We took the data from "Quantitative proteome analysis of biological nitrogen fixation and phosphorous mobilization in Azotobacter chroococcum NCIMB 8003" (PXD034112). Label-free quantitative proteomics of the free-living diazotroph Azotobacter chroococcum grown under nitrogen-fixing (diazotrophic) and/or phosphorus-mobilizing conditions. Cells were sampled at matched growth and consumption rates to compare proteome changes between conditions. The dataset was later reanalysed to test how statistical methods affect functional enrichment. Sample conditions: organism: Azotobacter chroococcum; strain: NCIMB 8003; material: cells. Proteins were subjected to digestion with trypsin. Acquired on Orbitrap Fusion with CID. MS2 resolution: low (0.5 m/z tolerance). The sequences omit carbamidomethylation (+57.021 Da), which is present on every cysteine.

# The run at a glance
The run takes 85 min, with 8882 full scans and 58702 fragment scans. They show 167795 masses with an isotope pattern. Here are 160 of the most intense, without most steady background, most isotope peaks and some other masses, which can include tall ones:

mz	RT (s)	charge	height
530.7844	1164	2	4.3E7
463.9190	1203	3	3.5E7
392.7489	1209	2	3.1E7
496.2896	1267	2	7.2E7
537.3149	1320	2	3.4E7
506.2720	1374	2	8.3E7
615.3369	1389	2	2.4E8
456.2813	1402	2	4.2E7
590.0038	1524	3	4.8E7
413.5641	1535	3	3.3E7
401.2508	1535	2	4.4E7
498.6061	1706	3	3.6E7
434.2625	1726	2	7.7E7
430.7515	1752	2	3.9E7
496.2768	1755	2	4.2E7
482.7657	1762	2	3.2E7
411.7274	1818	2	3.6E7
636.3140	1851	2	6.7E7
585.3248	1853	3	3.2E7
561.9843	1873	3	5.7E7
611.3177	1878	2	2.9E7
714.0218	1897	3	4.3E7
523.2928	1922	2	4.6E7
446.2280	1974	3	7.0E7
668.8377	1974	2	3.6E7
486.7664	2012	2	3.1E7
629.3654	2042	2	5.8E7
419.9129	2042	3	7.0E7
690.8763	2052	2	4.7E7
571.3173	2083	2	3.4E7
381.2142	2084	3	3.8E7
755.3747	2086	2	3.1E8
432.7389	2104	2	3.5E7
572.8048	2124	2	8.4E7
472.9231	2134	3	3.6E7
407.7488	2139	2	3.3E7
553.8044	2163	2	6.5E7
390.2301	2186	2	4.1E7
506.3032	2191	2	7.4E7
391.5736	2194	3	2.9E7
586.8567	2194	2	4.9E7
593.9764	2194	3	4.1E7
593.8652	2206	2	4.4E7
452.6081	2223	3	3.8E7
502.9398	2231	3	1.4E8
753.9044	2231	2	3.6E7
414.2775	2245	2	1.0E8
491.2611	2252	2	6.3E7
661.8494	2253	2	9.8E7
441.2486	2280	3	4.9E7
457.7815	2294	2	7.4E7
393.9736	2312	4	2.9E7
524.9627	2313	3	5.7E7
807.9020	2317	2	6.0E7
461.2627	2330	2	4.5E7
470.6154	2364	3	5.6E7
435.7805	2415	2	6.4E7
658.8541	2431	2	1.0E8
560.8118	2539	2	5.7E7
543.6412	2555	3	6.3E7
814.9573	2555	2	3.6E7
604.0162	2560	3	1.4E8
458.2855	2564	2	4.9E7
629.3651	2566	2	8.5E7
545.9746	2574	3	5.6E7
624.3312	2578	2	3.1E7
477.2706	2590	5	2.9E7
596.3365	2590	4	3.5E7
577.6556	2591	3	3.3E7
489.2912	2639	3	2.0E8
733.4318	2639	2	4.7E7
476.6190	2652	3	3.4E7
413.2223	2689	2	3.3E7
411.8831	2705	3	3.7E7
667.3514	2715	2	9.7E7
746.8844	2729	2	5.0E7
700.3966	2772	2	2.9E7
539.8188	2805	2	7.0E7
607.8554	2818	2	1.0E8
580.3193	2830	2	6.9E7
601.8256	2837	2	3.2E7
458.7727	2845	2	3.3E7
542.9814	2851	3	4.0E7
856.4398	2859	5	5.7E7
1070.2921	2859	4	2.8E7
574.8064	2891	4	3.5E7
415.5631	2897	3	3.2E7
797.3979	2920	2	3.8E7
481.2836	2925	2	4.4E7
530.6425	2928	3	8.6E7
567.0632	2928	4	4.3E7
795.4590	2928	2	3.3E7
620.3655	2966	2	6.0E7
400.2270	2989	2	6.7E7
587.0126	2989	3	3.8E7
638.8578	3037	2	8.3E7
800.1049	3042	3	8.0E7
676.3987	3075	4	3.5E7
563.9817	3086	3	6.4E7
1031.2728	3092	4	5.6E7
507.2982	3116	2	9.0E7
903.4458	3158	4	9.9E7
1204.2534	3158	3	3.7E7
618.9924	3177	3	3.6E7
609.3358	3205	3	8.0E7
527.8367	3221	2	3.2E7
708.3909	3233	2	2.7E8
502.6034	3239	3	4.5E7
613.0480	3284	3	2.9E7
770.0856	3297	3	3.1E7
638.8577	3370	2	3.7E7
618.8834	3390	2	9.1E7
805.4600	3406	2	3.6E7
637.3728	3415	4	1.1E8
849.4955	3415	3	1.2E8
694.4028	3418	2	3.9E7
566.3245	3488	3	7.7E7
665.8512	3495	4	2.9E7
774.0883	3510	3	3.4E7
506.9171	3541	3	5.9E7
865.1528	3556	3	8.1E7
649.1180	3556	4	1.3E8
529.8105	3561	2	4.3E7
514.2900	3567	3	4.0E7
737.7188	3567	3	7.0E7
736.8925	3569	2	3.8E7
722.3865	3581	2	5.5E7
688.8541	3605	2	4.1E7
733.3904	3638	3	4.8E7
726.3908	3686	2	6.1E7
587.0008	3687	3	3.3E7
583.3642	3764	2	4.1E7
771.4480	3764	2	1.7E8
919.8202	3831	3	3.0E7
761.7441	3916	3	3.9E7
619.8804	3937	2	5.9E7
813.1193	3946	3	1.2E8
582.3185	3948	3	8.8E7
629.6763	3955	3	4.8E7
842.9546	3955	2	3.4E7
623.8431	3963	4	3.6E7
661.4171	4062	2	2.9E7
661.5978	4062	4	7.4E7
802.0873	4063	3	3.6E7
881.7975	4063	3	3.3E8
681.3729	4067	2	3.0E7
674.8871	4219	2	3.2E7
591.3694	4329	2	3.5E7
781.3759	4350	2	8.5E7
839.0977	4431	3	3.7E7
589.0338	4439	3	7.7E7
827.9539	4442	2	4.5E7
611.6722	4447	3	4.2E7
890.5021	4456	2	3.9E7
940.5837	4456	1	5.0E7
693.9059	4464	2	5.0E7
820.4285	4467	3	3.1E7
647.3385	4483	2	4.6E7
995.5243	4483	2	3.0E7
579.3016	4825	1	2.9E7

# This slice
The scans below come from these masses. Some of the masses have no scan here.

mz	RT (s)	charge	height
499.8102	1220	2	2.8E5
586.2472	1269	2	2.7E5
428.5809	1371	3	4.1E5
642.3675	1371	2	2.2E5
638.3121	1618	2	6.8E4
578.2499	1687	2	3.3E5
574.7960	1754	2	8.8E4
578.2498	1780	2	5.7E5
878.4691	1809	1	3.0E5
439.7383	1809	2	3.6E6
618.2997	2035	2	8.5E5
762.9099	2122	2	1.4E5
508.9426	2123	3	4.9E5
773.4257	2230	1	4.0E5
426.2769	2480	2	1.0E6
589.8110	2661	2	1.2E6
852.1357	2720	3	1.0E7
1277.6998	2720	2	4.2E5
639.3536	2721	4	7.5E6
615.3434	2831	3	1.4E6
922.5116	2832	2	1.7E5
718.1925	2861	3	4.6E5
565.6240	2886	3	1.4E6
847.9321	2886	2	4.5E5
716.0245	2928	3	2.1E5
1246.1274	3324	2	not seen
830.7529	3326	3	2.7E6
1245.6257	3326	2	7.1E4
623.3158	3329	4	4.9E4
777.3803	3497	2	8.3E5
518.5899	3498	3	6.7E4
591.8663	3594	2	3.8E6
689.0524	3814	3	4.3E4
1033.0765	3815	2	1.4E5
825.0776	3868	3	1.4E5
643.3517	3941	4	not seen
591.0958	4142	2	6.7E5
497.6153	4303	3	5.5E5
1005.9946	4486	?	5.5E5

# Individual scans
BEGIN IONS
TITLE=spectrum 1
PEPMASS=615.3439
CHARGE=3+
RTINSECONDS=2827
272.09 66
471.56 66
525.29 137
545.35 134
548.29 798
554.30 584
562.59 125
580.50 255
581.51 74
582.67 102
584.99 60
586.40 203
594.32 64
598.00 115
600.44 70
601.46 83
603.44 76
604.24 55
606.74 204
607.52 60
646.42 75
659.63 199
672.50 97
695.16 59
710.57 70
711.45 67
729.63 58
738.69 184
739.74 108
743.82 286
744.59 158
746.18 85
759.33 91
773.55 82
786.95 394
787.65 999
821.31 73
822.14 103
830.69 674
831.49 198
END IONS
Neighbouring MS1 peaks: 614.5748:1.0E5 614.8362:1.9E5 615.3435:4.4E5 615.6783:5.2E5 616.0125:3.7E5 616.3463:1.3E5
Shortlist:
1. SPSPSAPSFVQIGQSVKK | 90%
Explained peaks: y_6 at 646.42 | y_7 at 759.33 | y_12^2 at 659.63 | y_13^2 at 695.16 | y_14^2 at 738.69 | y_15^2 at 786.95 | y_15^3 at 525.29 | y_16^2 at 830.69 | y_16^3 at 554.30 | y_17^3 at 586.40 | b_3 at 272.09

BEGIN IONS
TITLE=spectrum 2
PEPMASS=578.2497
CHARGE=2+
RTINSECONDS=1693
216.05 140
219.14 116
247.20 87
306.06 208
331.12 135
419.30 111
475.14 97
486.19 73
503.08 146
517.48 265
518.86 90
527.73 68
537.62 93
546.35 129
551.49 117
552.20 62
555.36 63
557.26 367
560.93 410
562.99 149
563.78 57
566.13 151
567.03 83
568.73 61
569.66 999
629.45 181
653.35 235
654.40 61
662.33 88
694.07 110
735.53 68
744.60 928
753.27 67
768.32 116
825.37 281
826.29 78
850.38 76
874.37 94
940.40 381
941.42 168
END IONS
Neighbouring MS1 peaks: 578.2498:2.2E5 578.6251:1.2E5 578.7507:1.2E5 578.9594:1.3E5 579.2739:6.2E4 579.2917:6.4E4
Shortlist:
1. TNDGDSM[Oxidation]IMR | 98%
Explained peaks: y_2 at 306.06 | y_3 at 419.30 | y_4 at 566.13 | y_5 at 653.35 | y_6 at 768.32 | y_7 at 825.37 | y_8 at 940.40 | y_9^2 at 527.73 | b_2 at 216.05 | b_3 at 331.12 | b_5 at 503.08 | b_8 at 850.38 | y_9-H2O^2 at 518.86 | b_5-NH3 at 486.19 | a_5 at 475.14 | precursor-H2O^2 at 569.66 | y_5+i at 654.40 | y_7+i at 826.29 | y_8+i at 941.42

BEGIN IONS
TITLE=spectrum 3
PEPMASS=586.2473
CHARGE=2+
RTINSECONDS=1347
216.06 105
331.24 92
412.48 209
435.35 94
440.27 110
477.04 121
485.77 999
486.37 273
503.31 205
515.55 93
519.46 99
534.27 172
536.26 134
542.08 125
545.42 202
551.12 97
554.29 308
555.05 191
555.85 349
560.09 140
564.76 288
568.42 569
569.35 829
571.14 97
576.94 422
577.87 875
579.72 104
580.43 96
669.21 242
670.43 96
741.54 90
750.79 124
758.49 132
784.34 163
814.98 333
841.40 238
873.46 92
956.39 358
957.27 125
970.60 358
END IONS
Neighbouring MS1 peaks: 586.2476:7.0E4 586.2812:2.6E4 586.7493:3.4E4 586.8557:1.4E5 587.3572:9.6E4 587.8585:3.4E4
Relative to scan 2, the neutral mass is about 16.00 Da heavier. The peaks in common include that scan's b_2, b_3 and b_5. Shifted by that mass: scan 2's y_3 to 435.35, y_5 to 669.21, y_6 to 784.34, y_7 to 841.40, y_8 to 956.39.
Shortlist:
1. TNDGDSM[Oxidation]IM[Oxidation]R | 99%
Explained peaks: y_3 at 435.35 | y_5 at 669.21 | y_6 at 784.34 | y_7 at 841.40 | y_8 at 956.39 | b_2 at 216.06 | b_3 at 331.24 | b_5 at 503.31 | precursor-H2O^2 at 576.94 | y_8+i at 957.27

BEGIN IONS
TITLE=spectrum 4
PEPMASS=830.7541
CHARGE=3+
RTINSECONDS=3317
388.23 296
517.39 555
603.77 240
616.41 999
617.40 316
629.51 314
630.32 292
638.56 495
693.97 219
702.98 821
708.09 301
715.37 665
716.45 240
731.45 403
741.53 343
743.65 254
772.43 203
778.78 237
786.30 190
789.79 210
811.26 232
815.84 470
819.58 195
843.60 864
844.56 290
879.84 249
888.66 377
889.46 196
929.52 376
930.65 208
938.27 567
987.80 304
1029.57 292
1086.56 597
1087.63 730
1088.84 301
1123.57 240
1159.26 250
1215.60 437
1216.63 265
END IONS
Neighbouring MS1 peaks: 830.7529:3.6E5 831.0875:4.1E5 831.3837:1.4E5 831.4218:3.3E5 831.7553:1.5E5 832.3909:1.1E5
Shortlist:
1. QGHTPVEQAQQAEGWQVVEAAAR | 90%
Explained peaks: y_4 at 388.23 | y_5 at 517.39 | y_6 at 616.41 | y_7 at 715.37 | y_8 at 843.60 | y_9 at 1029.57 | y_10 at 1086.56 | y_11 at 1215.60 | y_13^2 at 708.09 | b_12^2 at 638.56 | b_13^2 at 702.98 | b_14^2 at 731.45 | b_16^2 at 888.66 | b_17^2 at 938.27 | b_18^2 at 987.80 | b_20^2 at 1087.63 | b_13-H2O^2 at 693.97 | y_6+i at 617.40 | y_7+i at 716.45 | y_8+i at 844.56 | y_11+i at 1216.63

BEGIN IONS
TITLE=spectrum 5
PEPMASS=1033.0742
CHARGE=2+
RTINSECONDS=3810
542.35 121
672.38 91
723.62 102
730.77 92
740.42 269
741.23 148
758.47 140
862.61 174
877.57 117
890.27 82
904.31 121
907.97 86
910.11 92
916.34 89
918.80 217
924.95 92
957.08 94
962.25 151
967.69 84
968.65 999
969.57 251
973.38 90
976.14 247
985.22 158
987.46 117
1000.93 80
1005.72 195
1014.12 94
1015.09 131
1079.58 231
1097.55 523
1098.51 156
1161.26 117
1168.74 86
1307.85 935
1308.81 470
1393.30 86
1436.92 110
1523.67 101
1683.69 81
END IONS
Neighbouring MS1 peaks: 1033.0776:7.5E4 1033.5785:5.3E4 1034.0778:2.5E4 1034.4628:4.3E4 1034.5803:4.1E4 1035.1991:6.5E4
Shortlist:
1. VVLETSEPLEPQAGEIVVR | 90%
Explained peaks: y_6 at 672.38 | y_9 at 968.65 | y_12 at 1307.85 | y_13 at 1436.92 | y_14 at 1523.67 | y_16^2 at 877.57 | b_5 at 542.35 | b_7 at 758.47 | b_7-H2O at 740.42 | b_10-H2O or y_10-H2O at 1079.58 | y_10 or b_10 at 1097.55 | b_7-H2O+i at 741.23 | y_9+i at 969.57 | y_12+i at 1308.81

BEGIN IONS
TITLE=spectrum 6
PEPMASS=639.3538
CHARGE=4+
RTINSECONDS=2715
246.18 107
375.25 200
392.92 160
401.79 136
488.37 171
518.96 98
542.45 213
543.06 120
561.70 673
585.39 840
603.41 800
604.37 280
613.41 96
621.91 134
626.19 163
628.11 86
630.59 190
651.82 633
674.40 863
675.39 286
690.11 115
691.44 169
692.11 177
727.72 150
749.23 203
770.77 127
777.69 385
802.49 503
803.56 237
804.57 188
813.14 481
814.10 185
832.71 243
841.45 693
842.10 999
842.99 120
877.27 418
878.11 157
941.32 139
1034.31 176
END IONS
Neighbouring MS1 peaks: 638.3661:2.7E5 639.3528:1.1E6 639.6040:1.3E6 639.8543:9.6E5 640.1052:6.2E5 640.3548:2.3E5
Shortlist:
1. RVVLNKENTTIIDGAGAQADIEAR | 90%
Explained peaks: y_2 at 246.18 | y_3 at 375.25 | y_4 at 488.37 | y_5 at 603.41 | y_6 at 674.40 | y_7 at 802.49 | y_7^2 at 401.79 | b_13^2 at 749.23 | b_14^2 at 777.69 | b_15^2 at 813.14 | b_15^3 at 542.45 | b_16^2 at 841.45 | b_16^3 at 561.70 | b_17^2 at 877.27 | b_18^2 at 941.32 | b_19^3 at 651.82 | b_20^2 at 1034.31 | b_20^3 at 690.11 | b_21^3 at 727.72 | b_22^3 at 770.77 | b_16-H2O^2 at 832.71 | b_14^3 or b_9-H2O^2 at 518.96 | b_17^3 or y_5-H2O at 585.39 | b_12^2 or y_14-H2O^2 at 691.44 | y_5+i at 604.37 | y_6+i at 675.39 | y_7+i at 803.56

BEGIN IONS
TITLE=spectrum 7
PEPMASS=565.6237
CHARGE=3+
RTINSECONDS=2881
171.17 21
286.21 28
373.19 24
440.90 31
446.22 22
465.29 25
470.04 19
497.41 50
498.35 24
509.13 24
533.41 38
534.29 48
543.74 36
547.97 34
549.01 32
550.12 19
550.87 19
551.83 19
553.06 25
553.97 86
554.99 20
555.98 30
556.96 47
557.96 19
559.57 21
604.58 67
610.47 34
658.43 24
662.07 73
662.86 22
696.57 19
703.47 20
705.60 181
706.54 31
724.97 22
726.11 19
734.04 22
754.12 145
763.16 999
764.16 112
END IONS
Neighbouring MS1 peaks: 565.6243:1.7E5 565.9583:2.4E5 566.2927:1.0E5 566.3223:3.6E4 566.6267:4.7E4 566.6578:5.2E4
Shortlist:
1. GLDSDTLLEQRYER | 99%
Explained peaks: y_7^2 at 497.41 | y_8^2 at 553.97 | y_9^2 at 604.58 | y_10^2 at 662.07 | y_11^2 at 705.60 | y_12^2 at 763.16 | b_2 at 171.17 | b_4 at 373.19 | y_12-H2O^2 at 754.12

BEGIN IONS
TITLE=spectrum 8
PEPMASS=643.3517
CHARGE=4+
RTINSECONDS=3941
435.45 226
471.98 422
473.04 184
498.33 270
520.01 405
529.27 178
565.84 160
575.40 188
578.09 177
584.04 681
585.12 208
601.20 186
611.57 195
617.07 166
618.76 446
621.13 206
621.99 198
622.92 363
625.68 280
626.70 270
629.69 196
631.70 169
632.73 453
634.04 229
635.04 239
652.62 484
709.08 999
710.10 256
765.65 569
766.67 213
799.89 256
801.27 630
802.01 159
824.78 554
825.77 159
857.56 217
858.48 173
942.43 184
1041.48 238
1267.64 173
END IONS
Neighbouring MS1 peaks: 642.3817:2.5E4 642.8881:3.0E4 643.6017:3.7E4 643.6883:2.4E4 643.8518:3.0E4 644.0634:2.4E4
Shortlist:
1. VPDREEMLALLHQAAERIPPER | 99%
Explained peaks: y_4 at 498.33 | y_5 at 611.57 | y_9^2 at 520.01 | y_10^2 at 584.04 | y_11^2 at 652.62 | y_11^3 at 435.45 | y_12^2 at 709.08 | y_13^2 at 765.65 | y_14^2 at 801.27 | y_21^3 at 824.78 | b_9 at 1041.48 | b_10^2 at 578.09 | b_11 at 1267.64 | a_8 at 942.43 | y_15^2 or b_7 at 857.56

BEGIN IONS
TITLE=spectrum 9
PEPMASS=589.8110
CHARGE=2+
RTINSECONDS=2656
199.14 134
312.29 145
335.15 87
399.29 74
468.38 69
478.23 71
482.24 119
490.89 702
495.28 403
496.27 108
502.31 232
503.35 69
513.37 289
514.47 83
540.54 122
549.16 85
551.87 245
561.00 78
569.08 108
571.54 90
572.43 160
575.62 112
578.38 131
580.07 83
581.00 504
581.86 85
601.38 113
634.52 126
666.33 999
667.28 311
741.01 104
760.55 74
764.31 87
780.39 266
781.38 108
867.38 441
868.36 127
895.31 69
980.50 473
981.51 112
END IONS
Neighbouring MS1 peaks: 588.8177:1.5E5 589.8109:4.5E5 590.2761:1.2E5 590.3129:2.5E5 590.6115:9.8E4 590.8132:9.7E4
Shortlist:
1. VVLSNPSFCR | 99%
Explained peaks: y_2 at 335.15 | y_3 at 482.24 | y_5 at 666.33 | y_6 at 780.39 | y_7 at 867.38 | y_8 at 980.50 | y_8^2 at 490.89 | y_9^2 at 540.54 | b_2 at 199.14 | b_3 at 312.29 | b_4 at 399.29 | b_5 at 513.37 | b_5-H2O at 495.28 | precursor-H2O^2 at 581.00 | b_5+i at 514.47 | y_5+i at 667.28 | y_6+i at 781.38 | y_7+i at 868.36 | y_8+i at 981.51

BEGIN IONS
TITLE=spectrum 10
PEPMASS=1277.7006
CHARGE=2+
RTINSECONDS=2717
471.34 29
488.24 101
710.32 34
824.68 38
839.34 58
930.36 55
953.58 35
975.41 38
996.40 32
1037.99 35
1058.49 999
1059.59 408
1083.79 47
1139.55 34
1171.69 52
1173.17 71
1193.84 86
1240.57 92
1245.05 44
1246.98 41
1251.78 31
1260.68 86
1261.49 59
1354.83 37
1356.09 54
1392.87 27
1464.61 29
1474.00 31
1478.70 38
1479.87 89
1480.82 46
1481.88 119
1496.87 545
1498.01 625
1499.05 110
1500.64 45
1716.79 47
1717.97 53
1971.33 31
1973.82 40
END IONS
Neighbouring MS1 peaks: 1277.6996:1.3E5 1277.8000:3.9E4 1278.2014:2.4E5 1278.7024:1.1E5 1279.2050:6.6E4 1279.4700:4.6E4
Shortlist:
1. RVVLNKENTTIIDGAGAQADIEAR | 90%
Explained peaks: y_4 at 488.24 | y_9 at 930.36 | y_11 at 1058.49 | y_15 at 1500.64 | b_6 at 710.32 | b_7 at 839.34 | b_8 at 953.58 | b_13 at 1496.87 | y_4-NH3 at 471.34 | b_11-NH3 at 1251.78 | b_13-H2O at 1478.70 | b_13-NH3 at 1479.87 | a_11 at 1240.57 | y_11+i at 1059.59 | b_13-NH3+i at 1480.82 | b_13+i at 1498.01

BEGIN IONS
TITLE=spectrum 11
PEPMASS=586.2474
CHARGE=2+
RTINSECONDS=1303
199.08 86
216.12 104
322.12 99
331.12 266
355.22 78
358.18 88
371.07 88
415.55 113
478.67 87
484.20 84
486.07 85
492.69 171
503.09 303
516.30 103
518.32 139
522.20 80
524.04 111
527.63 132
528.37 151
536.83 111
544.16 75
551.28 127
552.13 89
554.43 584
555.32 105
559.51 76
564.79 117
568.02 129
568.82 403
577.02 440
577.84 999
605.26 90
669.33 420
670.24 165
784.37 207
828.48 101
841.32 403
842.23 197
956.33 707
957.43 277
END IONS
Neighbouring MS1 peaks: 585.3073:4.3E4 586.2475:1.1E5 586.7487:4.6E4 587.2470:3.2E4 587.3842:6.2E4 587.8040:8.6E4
Same precursor as scan 3. The peaks in common include scan 3's b_2, b_3, b_5, y_5, y_6, y_7 and y_8.
Shortlist:
1. TNDGDSM[Oxidation]IM[Oxidation]R | 99%
Explained peaks: y_2 at 322.12 | y_5 at 669.33 | y_6 at 784.37 | y_7 at 841.32 | y_8 at 956.33 | y_8^2 at 478.67 | b_2 at 216.12 | b_3 at 331.12 | b_5 at 503.09 | b_2-NH3 at 199.08 | b_4-NH3 at 371.07 | b_5-NH3 at 486.07 | precursor-H2O^2 at 577.02 | y_5+i at 670.24 | y_7+i at 842.23 | y_8+i at 957.43

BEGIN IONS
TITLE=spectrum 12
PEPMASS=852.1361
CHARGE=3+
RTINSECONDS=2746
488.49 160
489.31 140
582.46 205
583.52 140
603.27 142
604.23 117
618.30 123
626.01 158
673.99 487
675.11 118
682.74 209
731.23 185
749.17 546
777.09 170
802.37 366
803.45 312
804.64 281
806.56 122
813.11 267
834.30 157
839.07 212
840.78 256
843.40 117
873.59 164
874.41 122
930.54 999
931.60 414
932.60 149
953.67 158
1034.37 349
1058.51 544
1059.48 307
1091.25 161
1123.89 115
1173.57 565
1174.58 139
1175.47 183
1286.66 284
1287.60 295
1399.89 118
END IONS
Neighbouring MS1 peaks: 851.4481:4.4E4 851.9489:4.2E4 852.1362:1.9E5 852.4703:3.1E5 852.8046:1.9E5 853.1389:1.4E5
The same neutral mass as scan 10, at another charge and at about the same time. Shared peaks include scan 10's b_8, y_4, y_9 and y_11.
Shortlist:
1. RVVLNKENTTIIDGAGAQADIEAR | 99%
Explained peaks: y_4 at 488.49 | y_5 at 603.27 | y_7 at 802.37 | y_8 at 873.59 | y_9 at 930.54 | y_11 at 1058.51 | y_12 at 1173.57 | y_13 at 1286.66 | y_14 at 1399.89 | b_5 at 582.46 | b_8 at 953.67 | b_13^2 at 749.17 | b_15^2 at 813.11 | b_20^2 at 1034.37 | y_9+i at 931.60 | y_11+i at 1059.48 | y_12+i at 1174.58

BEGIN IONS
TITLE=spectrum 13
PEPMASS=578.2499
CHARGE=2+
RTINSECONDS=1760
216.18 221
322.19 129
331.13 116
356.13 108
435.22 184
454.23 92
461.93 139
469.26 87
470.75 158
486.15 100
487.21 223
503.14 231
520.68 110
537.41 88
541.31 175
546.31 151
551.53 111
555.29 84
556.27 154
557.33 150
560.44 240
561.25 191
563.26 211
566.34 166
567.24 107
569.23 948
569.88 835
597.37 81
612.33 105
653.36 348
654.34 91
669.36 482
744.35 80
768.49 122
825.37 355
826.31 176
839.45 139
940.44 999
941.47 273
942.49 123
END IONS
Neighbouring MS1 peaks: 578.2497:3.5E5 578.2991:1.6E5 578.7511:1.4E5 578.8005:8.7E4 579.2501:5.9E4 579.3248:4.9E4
The same precursor as scan 2. A modification may sit on another residue here, which would move the fragments between the two sites. Recurring here: that scan's b_2, b_3, b_5, y_4, y_5, y_6, y_7 and y_8.
Shortlist:
1. TNDGDSMIM[Oxidation]R | 95%
Explained peaks: y_2 at 322.19 | y_3 at 435.22 | y_4 at 566.34 | y_5 at 653.36 | y_6 at 768.49 | y_7 at 825.37 | y_8 at 940.44 | y_8^2 at 470.75 | b_2 at 216.18 | b_3 at 331.13 | b_5 at 503.14 | b_5-NH3 at 486.15 | precursor-H2O^2 at 569.23 | y_5+i at 654.34 | y_7+i at 826.31 | y_8+i at 941.47

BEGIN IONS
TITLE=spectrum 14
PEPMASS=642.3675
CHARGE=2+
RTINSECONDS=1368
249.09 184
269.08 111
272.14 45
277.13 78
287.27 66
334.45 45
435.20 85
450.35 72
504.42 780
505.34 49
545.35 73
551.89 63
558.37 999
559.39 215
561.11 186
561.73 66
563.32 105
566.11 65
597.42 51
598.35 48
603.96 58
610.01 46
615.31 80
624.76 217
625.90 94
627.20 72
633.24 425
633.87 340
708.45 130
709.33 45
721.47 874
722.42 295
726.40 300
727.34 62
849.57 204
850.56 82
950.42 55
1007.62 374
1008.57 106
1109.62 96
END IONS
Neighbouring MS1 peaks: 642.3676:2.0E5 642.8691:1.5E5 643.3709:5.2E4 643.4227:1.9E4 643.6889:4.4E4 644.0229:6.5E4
Shortlist:
1. YLGTKYPGTKR | 99%
Explained peaks: y_5 at 558.37 | y_6 at 721.47 | y_7 at 849.57 | y_8 at 950.42 | y_9 at 1007.62 | y_9^2 at 504.42 | y_10^2 at 561.11 | b_2 at 277.13 | b_4 at 435.20 | b_5 at 563.32 | b_6 at 726.40 | b_10 at 1109.62 | y_10-H2O^2 at 551.89 | b_5-H2O at 545.35 | b_6-H2O at 708.45 | a_2 at 249.09 | precursor-H2O^2 at 633.24 | y_5+i at 559.39 | y_6+i at 722.42 | b_6+i at 727.34 | y_7+i at 850.56 | y_9+i at 1008.57

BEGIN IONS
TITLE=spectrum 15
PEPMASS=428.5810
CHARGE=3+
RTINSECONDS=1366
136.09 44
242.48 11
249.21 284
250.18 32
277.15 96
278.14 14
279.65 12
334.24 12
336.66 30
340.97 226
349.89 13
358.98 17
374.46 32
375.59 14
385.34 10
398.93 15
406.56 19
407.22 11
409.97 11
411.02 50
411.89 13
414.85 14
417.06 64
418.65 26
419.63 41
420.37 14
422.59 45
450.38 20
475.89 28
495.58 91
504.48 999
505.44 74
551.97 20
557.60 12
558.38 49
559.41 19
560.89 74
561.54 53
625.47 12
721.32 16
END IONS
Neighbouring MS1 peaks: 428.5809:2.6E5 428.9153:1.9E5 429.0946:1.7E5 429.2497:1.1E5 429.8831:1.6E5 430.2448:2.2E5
The same neutral mass as scan 14, in a different charge state and at about the same time. Recurring here: scan 14's b_2, y_5, y_9^2 and y_10^2.
Shortlist:
1. YLGTKYPGTKR | 99%
Explained peaks: y_5 at 558.38 | y_8^2 at 475.89 | y_9^2 at 504.48 | y_9^3 at 336.66 | y_10^2 at 560.89 | y_10^3 at 374.46 | b_2 at 277.15 | y_10-H2O^2 at 551.97 | a_2 at 249.21 | y_9-H2O^2 or y_9-NH3^2 at 495.58 | precursor-H2O^3 at 422.59 | y_5+i at 559.41

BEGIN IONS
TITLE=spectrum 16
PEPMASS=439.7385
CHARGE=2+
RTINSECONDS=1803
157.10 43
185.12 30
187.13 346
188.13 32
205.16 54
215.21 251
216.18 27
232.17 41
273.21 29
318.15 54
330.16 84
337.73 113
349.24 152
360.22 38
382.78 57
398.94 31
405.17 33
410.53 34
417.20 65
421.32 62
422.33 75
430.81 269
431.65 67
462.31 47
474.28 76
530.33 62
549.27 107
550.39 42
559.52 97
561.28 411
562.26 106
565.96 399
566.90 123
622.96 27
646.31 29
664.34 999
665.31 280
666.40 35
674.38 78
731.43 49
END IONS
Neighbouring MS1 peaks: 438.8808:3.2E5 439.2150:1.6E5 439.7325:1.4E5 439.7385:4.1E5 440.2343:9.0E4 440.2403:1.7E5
Shortlist:
1. TLDSLSSR | 99%
Explained peaks: y_3 at 349.24 | y_4 at 462.31 | y_5 at 549.27 | y_6 at 664.34 | b_2 at 215.21 | b_3 at 330.16 | b_4 at 417.20 | b_5 at 530.33 | y_1-H2O at 157.10 | y_6-H2O at 646.31 | a_2 at 187.13 | precursor-H2O^2 at 430.81 | y_5+i at 550.39 | y_6+i at 665.31

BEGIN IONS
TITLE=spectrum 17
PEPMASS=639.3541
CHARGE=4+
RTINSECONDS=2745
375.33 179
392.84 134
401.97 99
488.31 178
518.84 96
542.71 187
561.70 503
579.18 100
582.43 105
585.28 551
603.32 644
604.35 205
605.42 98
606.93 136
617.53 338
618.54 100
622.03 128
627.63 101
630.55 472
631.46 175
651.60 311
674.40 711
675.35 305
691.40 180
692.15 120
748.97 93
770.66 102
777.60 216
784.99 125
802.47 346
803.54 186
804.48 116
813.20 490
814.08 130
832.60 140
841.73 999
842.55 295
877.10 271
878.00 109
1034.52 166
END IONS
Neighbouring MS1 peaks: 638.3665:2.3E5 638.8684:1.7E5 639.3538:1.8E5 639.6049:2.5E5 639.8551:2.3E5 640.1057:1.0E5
Same neutral mass as scan 12, at another charge and at about the same time. The peaks in common include that scan's b_5, b_13^2, b_15^2, y_4, y_5 and y_7.
Shortlist:
1. RVVLNKENTTIIDGAGAQADIEAR | 99%
Explained peaks: y_3 at 375.33 | y_4 at 488.31 | y_5 at 603.32 | y_6 at 674.40 | y_7 at 802.47 | y_7^2 at 401.97 | b_5 at 582.43 | b_13^2 at 748.97 | b_14^2 at 777.60 | b_15^2 at 813.20 | b_16^2 at 841.73 | b_16^3 at 561.70 | b_17^2 at 877.10 | b_17^3 at 585.28 | b_19^3 at 651.60 | b_16-H2O^2 at 832.60 | b_14^3 or b_9-H2O^2 at 518.84 | b_12^2 or y_14-H2O^2 at 691.40 | y_5+i at 604.35 | y_6+i at 675.35 | y_7+i at 803.54

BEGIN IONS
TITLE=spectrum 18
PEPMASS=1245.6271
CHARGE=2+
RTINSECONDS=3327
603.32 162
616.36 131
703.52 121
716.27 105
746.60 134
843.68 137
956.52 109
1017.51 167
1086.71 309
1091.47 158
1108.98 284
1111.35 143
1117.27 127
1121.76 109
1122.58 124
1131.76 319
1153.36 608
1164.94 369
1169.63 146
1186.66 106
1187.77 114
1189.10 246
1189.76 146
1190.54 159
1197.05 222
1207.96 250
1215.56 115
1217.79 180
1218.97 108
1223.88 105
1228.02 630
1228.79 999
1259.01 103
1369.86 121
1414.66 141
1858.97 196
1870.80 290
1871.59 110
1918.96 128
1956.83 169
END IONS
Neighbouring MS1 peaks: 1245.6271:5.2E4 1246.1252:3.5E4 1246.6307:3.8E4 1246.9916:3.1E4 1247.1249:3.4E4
Same neutral mass as scan 4, in a different charge state and at about the same time. The peaks in common include that scan's y_6, y_8, y_10 and y_11.
Shortlist:
1. QGHTPVEQAQQAEGWQVVEAAAR | 90%
Explained peaks: y_6 at 616.36 | y_8 at 843.68 | y_10 at 1086.71 | y_11 at 1215.56 | y_13 at 1414.66 | y_17 at 1870.80 | y_21^2 at 1153.36 | b_6-NH3 at 603.32 | b_11-H2O at 1186.66 | b_18-NH3 at 1956.83

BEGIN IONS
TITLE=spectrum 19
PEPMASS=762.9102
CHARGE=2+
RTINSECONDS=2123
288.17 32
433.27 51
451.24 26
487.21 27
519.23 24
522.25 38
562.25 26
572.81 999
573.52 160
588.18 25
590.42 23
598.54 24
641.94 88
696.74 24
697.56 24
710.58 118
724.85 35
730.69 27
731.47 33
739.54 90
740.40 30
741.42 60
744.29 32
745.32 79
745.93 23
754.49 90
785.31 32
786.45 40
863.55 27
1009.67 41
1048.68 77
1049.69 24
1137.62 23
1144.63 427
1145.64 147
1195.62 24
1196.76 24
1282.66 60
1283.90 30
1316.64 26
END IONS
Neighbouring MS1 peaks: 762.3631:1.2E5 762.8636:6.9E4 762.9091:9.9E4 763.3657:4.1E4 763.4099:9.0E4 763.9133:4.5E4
Shortlist:
1. NQSFGQVNKAYIR | 90%
Explained peaks: y_2 at 288.17 | y_3 at 451.24 | y_4 at 522.25 | y_7 at 863.55 | y_9 at 1048.68 | y_10 at 1195.62 | y_10^2 at 598.54 | y_11 at 1282.66 | y_11^2 at 641.94 | y_3-H2O at 433.27 | b_7-NH3 at 744.29 | y_9+i at 1049.69

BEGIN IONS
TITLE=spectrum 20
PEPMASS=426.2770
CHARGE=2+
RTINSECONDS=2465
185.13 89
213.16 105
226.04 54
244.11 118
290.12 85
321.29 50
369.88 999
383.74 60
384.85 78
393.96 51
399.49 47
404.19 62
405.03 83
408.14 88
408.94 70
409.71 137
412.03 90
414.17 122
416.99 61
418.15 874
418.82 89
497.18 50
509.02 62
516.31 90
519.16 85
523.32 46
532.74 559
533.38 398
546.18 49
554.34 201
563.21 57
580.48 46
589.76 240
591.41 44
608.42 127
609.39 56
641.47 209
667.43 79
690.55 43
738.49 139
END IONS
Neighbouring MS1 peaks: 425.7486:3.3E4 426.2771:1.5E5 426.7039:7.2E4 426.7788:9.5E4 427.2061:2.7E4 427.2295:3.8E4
Shortlist:
1. LPNALVPK | 55%
Explained peaks: y_2 at 244.11 | y_6 at 641.47 | y_6^2 at 321.29 | y_7 at 738.49 | y_7^2 at 369.88 | b_6 at 608.42 | b_6-NH3 at 591.41 | a_6 at 580.48 | precursor-NH3^2 at 418.15 | b_6+i at 609.39

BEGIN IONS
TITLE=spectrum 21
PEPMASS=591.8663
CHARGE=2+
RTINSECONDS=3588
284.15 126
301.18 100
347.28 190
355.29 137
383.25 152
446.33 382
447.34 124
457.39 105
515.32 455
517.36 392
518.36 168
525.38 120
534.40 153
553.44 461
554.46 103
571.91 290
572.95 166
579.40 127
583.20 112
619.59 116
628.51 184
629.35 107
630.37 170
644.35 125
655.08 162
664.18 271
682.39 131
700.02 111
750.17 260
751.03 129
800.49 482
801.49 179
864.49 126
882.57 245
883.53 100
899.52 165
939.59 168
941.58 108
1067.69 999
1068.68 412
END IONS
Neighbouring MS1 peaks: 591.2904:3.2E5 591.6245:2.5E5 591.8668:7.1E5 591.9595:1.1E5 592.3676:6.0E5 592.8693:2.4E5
Shortlist:
1. IGLVGLETVGKP | 99%
Explained peaks: y_3 at 301.18 | y_6 at 630.37 | y_8 at 800.49 | y_9 at 899.52 | b_6 at 553.44 | b_7 at 682.39 | b_9 at 882.57 | b_10 at 939.59 | b_11 at 1067.69 | b_11^2 at 534.40 | b_9-H2O at 864.49 | a_4 at 355.29 | b_3 or y_3-NH3 at 284.15 | b_4 or y_4-NH3 at 383.25 | a_6 or b_11-H2O^2 at 525.38 | b_6+i at 554.46 | y_8+i at 801.49 | b_9+i at 883.53 | b_11+i at 1068.68

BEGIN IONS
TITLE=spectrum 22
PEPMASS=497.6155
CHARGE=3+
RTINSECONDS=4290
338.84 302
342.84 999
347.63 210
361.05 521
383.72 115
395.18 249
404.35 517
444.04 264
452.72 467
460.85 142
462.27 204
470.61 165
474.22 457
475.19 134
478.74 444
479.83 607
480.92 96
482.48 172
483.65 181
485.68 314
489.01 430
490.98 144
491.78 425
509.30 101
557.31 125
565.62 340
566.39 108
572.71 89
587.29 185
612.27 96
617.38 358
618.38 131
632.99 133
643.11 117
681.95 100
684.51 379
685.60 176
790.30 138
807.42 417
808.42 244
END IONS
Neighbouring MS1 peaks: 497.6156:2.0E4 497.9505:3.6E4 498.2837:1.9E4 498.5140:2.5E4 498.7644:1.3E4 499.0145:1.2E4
Shortlist:
1. QFRFDIPLLGER | 99%
Explained peaks: y_3 at 361.05 | y_4 at 474.22 | y_5 at 587.29 | y_6 at 684.51 | y_6^2 at 342.84 | y_11^2 at 681.95 | b_5^2 at 347.63 | b_6 at 807.42 | b_6^2 at 404.35 | b_7^2 at 452.72 | b_8^2 at 509.30 | b_9^2 at 565.62 | b_6-H2O^2 at 395.18 | precursor-H2O^3 at 491.78 | y_4+i at 475.19 | y_6+i at 685.60 | b_6+i at 808.42

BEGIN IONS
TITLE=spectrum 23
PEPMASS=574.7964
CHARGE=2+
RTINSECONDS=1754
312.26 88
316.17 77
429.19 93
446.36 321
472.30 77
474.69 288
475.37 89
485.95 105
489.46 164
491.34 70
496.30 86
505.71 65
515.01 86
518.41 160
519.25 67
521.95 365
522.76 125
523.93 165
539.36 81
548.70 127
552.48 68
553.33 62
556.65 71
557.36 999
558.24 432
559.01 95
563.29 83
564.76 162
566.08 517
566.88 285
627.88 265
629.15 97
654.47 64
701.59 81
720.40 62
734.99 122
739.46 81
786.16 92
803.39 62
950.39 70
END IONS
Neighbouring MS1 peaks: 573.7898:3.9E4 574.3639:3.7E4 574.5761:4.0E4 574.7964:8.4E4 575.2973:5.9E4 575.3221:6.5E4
Shortlist:
1. SLTQDDRWK | 25%
Explained peaks: y_3 at 489.46 | y_7^2 at 474.69 | y_2-NH3 at 316.17 | y_3-NH3 at 472.30 | precursor-H2O^2 at 566.08

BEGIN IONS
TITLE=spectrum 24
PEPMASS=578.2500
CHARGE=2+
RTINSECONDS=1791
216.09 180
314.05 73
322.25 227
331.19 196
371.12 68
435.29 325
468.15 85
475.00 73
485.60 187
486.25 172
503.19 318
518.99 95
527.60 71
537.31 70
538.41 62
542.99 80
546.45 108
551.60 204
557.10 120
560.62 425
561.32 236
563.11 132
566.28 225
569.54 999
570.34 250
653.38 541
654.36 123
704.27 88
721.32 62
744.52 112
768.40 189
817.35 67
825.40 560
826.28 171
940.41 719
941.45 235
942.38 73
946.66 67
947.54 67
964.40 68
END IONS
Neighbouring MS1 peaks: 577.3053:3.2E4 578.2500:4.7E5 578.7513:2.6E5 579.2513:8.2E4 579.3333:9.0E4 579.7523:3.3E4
Same precursor as scan 13. Shared peaks include scan 13's b_5, y_2, y_3, y_4, y_5, y_6, y_7 and y_8.
Shortlist:
1. TNDGDSMIM[Oxidation]R | 99%
Explained peaks: y_2 at 322.25 | y_3 at 435.29 | y_4 at 566.28 | y_5 at 653.38 | y_6 at 768.40 | y_7 at 825.40 | y_8 at 940.41 | b_2 at 216.09 | b_3 at 331.19 | b_5 at 503.19 | b_7 at 721.32 | y_9-H2O^2 at 518.99 | b_3-NH3 at 314.05 | b_4-NH3 at 371.12 | b_5-NH3 at 486.25 | b_7-NH3 at 704.27 | b_8-NH3 at 817.35 | b_9-NH3 at 964.40 | precursor-H2O^2 at 569.54 | y_5+i at 654.36 | y_7+i at 826.28 | y_8+i at 941.45

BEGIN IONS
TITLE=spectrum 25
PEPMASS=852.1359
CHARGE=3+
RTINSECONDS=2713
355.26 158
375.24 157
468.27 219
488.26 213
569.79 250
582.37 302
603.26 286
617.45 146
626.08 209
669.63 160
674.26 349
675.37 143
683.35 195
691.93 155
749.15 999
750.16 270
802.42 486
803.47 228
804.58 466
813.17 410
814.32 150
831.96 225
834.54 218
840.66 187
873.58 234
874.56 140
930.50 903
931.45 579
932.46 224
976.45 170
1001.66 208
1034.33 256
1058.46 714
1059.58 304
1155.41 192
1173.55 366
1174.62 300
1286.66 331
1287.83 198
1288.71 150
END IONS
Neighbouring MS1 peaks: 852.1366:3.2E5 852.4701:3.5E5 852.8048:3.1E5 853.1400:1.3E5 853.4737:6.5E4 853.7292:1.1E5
Same neutral mass as scan 6, at another charge and at about the same time. The peaks in common include scan 6's b_13^2, b_15^2, b_20^2, y_3, y_4, y_5, y_6 and y_7.
Shortlist:
1. RVVLNKENTTIIDGAGAQADIEAR | 99%
Explained peaks: y_3 at 375.24 | y_4 at 488.26 | y_5 at 603.26 | y_6 at 674.26 | y_7 at 802.42 | y_8 at 873.58 | y_9 at 930.50 | y_11 at 1058.46 | y_12 at 1173.55 | y_13 at 1286.66 | b_3 at 355.26 | b_4 at 468.27 | b_5 at 582.37 | b_13^2 at 749.15 | b_15^2 at 813.17 | b_19^2 at 976.45 | b_20^2 at 1034.33 | b_22^2 at 1155.41 | y_6+i at 675.37 | y_7+i at 803.47 | y_8+i at 874.56 | y_9+i at 931.45 | y_11+i at 1059.58 | y_12+i at 1174.62 | y_13+i at 1287.83

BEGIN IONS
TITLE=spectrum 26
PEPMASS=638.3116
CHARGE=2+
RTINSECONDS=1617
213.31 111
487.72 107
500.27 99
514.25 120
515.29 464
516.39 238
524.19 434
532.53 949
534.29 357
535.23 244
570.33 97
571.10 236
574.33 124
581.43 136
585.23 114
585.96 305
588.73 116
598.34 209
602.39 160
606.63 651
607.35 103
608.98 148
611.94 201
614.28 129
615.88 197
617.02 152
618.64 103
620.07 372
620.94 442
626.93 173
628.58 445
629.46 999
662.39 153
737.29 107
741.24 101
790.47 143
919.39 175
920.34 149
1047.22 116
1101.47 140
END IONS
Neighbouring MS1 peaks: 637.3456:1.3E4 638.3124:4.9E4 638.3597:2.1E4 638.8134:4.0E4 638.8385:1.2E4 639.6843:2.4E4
Shortlist:
1. VEQEQQEMVR | 99%
Explained peaks: y_4 at 534.29 | y_5 at 662.39 | y_6 at 790.47 | y_7 at 919.39 | y_8^2 at 524.19 | y_9^2 at 588.73 | b_5 at 614.28 | b_9 at 1101.47 | y_8-H2O^2 at 515.29 | precursor-H2O^2 at 629.46

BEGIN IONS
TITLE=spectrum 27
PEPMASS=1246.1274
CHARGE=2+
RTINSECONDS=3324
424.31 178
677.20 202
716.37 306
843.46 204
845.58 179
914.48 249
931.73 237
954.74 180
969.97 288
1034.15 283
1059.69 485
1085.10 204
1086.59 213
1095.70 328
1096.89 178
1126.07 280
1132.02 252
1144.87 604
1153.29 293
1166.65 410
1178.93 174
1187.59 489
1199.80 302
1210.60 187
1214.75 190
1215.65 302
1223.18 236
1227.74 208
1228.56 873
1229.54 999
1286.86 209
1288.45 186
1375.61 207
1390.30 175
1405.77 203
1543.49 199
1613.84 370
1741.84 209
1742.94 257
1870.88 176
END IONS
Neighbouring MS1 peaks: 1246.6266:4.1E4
Shortlist:
1. QGHTPVEQAQQAEGWQVVEAAAR isolated at M+1 | 90%
Explained peaks: y_8 at 843.46 | y_10 at 1086.59 | y_11 at 1215.65 | y_12 at 1286.86 | y_15 at 1613.84 | y_16 at 1741.84 | y_17 at 1870.88 | y_19^2 at 1034.15 | y_21^2 at 1153.29 | b_4 at 424.31 | b_11-NH3 at 1187.59 | y_16+i at 1742.94

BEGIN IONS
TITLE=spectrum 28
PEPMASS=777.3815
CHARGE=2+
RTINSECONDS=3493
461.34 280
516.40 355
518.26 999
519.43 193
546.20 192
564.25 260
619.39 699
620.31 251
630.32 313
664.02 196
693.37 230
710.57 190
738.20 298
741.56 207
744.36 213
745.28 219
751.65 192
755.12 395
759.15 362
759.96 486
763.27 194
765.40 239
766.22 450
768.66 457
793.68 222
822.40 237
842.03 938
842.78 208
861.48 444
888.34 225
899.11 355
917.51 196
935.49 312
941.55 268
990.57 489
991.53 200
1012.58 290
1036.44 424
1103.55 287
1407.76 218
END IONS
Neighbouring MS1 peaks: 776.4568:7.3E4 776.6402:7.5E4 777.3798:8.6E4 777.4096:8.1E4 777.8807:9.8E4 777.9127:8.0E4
Shortlist:
1. SYEALEELTGNAEK | 99%
Explained peaks: y_4 at 461.34 | y_5 at 518.26 | y_6 at 619.39 | y_8 at 861.48 | y_9 at 990.57 | y_10 at 1103.55 | b_5 at 564.25 | b_6 at 693.37 | b_7 at 822.40 | b_8 at 935.49 | b_9 at 1036.44 | b_13 at 1407.76 | b_5-H2O at 546.20 | b_8-H2O at 917.51 | precursor-H2O^2 at 768.66 | y_5+i at 519.43 | y_6+i at 620.31 | y_9+i at 991.53

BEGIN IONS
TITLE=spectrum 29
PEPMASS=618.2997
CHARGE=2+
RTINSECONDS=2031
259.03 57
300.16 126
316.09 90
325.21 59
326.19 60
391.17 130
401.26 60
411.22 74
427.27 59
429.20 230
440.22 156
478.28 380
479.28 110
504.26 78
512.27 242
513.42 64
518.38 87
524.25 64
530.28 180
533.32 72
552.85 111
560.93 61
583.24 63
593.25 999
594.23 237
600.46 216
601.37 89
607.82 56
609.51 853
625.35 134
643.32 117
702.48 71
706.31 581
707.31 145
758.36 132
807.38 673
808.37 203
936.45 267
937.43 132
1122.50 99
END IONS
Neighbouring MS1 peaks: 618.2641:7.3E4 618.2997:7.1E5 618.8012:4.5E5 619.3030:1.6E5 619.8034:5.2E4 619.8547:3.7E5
Shortlist:
1. LGEETIDSSER | 99%
Explained peaks: y_3 at 391.17 | y_4 at 478.28 | y_5 at 593.25 | y_6 at 706.31 | y_7 at 807.38 | y_8 at 936.45 | y_9^2 at 533.32 | y_10 at 1122.50 | b_3 at 300.16 | b_4 at 429.20 | b_5 at 530.28 | b_6 at 643.32 | b_7 at 758.36 | y_9-H2O^2 at 524.25 | y_10-H2O^2 at 552.85 | b_4-H2O at 411.22 | b_5-H2O at 512.27 | b_6-H2O at 625.35 | a_4 at 401.26 | precursor-H2O^2 at 609.51 | y_4+i at 479.28 | b_5-H2O+i at 513.42 | y_5+i at 594.23 | y_6+i at 707.31 | y_7+i at 808.37 | y_8+i at 937.43

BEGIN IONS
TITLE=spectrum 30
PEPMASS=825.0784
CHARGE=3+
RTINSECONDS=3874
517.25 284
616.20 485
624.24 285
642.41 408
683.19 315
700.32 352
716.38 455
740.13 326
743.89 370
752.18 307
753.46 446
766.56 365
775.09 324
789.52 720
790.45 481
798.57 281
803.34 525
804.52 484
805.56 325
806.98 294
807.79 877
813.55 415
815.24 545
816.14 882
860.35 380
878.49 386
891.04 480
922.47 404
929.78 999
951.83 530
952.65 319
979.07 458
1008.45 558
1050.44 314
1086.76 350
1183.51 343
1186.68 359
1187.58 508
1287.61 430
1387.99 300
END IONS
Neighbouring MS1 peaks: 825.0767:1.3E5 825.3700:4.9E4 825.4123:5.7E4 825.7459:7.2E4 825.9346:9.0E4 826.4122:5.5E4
Relative to scan 4, this peptide measures about 17.03 Da lighter. Recurring here: scan 4's y_5, y_6 and y_10. Moved by the same mass, divided by the ion's charge: scan 4's b_17^2 to 929.78, b_18^2 to 979.07.
Shortlist:
1. [Gln->pyro-Glu]-QGHTPVEQAQQAEGWQVVEAAAR | 90%
Explained peaks: y_5 at 517.25 | y_6 at 616.20 | y_10 at 1086.76 | y_15^2 at 807.79 | b_8 at 860.35 | b_11 at 1187.58 | b_15^2 at 816.14 | b_17^2 at 929.78 | b_18^2 at 979.07 | y_15-H2O^2 at 798.57 | b_15-H2O^2 at 806.98

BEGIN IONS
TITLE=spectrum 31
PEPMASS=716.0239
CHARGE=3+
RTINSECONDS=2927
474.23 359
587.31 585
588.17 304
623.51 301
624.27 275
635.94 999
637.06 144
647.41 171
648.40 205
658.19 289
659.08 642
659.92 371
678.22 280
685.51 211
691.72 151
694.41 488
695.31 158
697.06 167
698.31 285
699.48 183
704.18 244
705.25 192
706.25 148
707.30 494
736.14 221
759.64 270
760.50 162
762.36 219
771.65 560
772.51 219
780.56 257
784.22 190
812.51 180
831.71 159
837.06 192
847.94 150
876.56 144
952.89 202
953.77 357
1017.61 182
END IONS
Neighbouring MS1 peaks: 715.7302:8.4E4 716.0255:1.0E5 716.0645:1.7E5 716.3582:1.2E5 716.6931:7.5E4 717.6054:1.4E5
Shortlist:
1. GEQALERGDMSAAATALNNAR | 90%
Explained peaks: y_4 at 474.23 | y_5 at 587.31 | y_6 at 658.19 | b_7 at 784.22 | b_12^2 at 623.51 | b_13^2 at 659.08 | b_14^2 at 694.41 | b_16^2 at 780.56 | b_17^2 at 837.06 | y_8-H2O at 812.51 | b_14-H2O^2 at 685.51 | y_7 or y_15^2 at 759.64 | y_5+i at 588.17

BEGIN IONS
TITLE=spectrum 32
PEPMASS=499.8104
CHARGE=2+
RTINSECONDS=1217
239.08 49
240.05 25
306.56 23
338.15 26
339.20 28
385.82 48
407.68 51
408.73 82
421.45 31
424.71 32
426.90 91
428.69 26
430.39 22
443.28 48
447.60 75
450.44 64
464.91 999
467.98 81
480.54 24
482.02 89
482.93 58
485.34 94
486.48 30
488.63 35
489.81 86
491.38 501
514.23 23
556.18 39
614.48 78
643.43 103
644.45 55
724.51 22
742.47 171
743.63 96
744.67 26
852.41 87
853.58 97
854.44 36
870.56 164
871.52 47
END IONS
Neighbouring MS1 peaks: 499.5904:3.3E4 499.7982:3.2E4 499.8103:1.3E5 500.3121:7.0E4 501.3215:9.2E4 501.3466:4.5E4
Shortlist:
1. KQVSAPLQK | 99%
Explained peaks: y_4 at 485.34 | y_6 at 643.43 | y_7 at 742.47 | y_8 at 870.56 | b_4 at 443.28 | b_5 at 514.23 | b_8 at 852.41 | y_8-NH3 at 853.58 | b_2-H2O at 239.08 | b_3-H2O at 338.15 | b_3-NH3 at 339.20 | b_8^2 or y_8-H2O^2 at 426.90 | y_4+i at 486.48 | y_6+i at 644.45 | y_7+i at 743.63 | y_8-NH3+i at 854.44 | y_8+i at 871.52

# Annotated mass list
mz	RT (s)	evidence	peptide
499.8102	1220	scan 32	KQVSAPLQK
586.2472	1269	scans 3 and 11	TNDGDSM[Oxidation]IM[Oxidation]R
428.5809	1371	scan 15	YLGTKYPGTKR
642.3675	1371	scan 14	YLGTKYPGTKR
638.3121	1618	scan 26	VEQEQQEMVR
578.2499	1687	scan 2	TNDGDSM[Oxidation]IMR
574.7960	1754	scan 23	SLTQDDRWK (only a guess)
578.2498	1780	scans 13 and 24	TNDGDSMIM[Oxidation]R
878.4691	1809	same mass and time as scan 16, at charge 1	TLDSLSSR
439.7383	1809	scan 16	TLDSLSSR
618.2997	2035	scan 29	LGEETIDSSER
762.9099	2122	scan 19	NQSFGQVNKAYIR
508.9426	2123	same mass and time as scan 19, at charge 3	NQSFGQVNKAYIR
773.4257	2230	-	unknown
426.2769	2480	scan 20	LPNALVPK (uncertain)
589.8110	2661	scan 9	VVLSNPSFCR
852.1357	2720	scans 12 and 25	RVVLNKENTTIIDGAGAQADIEAR
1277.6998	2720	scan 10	RVVLNKENTTIIDGAGAQADIEAR
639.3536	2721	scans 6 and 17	RVVLNKENTTIIDGAGAQADIEAR
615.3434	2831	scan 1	SPSPSAPSFVQIGQSVKK
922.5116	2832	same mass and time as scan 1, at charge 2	SPSPSAPSFVQIGQSVKK
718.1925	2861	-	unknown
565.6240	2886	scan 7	GLDSDTLLEQRYER
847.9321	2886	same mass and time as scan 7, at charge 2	GLDSDTLLEQRYER
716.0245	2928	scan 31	GEQALERGDMSAAATALNNAR
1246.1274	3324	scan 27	QGHTPVEQAQQAEGWQVVEAAAR isolated at M+1
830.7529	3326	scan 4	QGHTPVEQAQQAEGWQVVEAAAR
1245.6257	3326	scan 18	QGHTPVEQAQQAEGWQVVEAAAR
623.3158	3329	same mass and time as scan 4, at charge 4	QGHTPVEQAQQAEGWQVVEAAAR
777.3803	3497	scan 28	SYEALEELTGNAEK
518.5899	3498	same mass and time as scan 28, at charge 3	SYEALEELTGNAEK
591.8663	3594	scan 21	IGLVGLETVGKP
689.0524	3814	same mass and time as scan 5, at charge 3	VVLETSEPLEPQAGEIVVR
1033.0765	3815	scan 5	VVLETSEPLEPQAGEIVVR
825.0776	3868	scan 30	[Gln->pyro-Glu]-QGHTPVEQAQQAEGWQVVEAAAR
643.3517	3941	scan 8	VPDREEMLALLHQAAERIPPER
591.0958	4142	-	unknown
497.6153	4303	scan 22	QFRFDIPLLGER
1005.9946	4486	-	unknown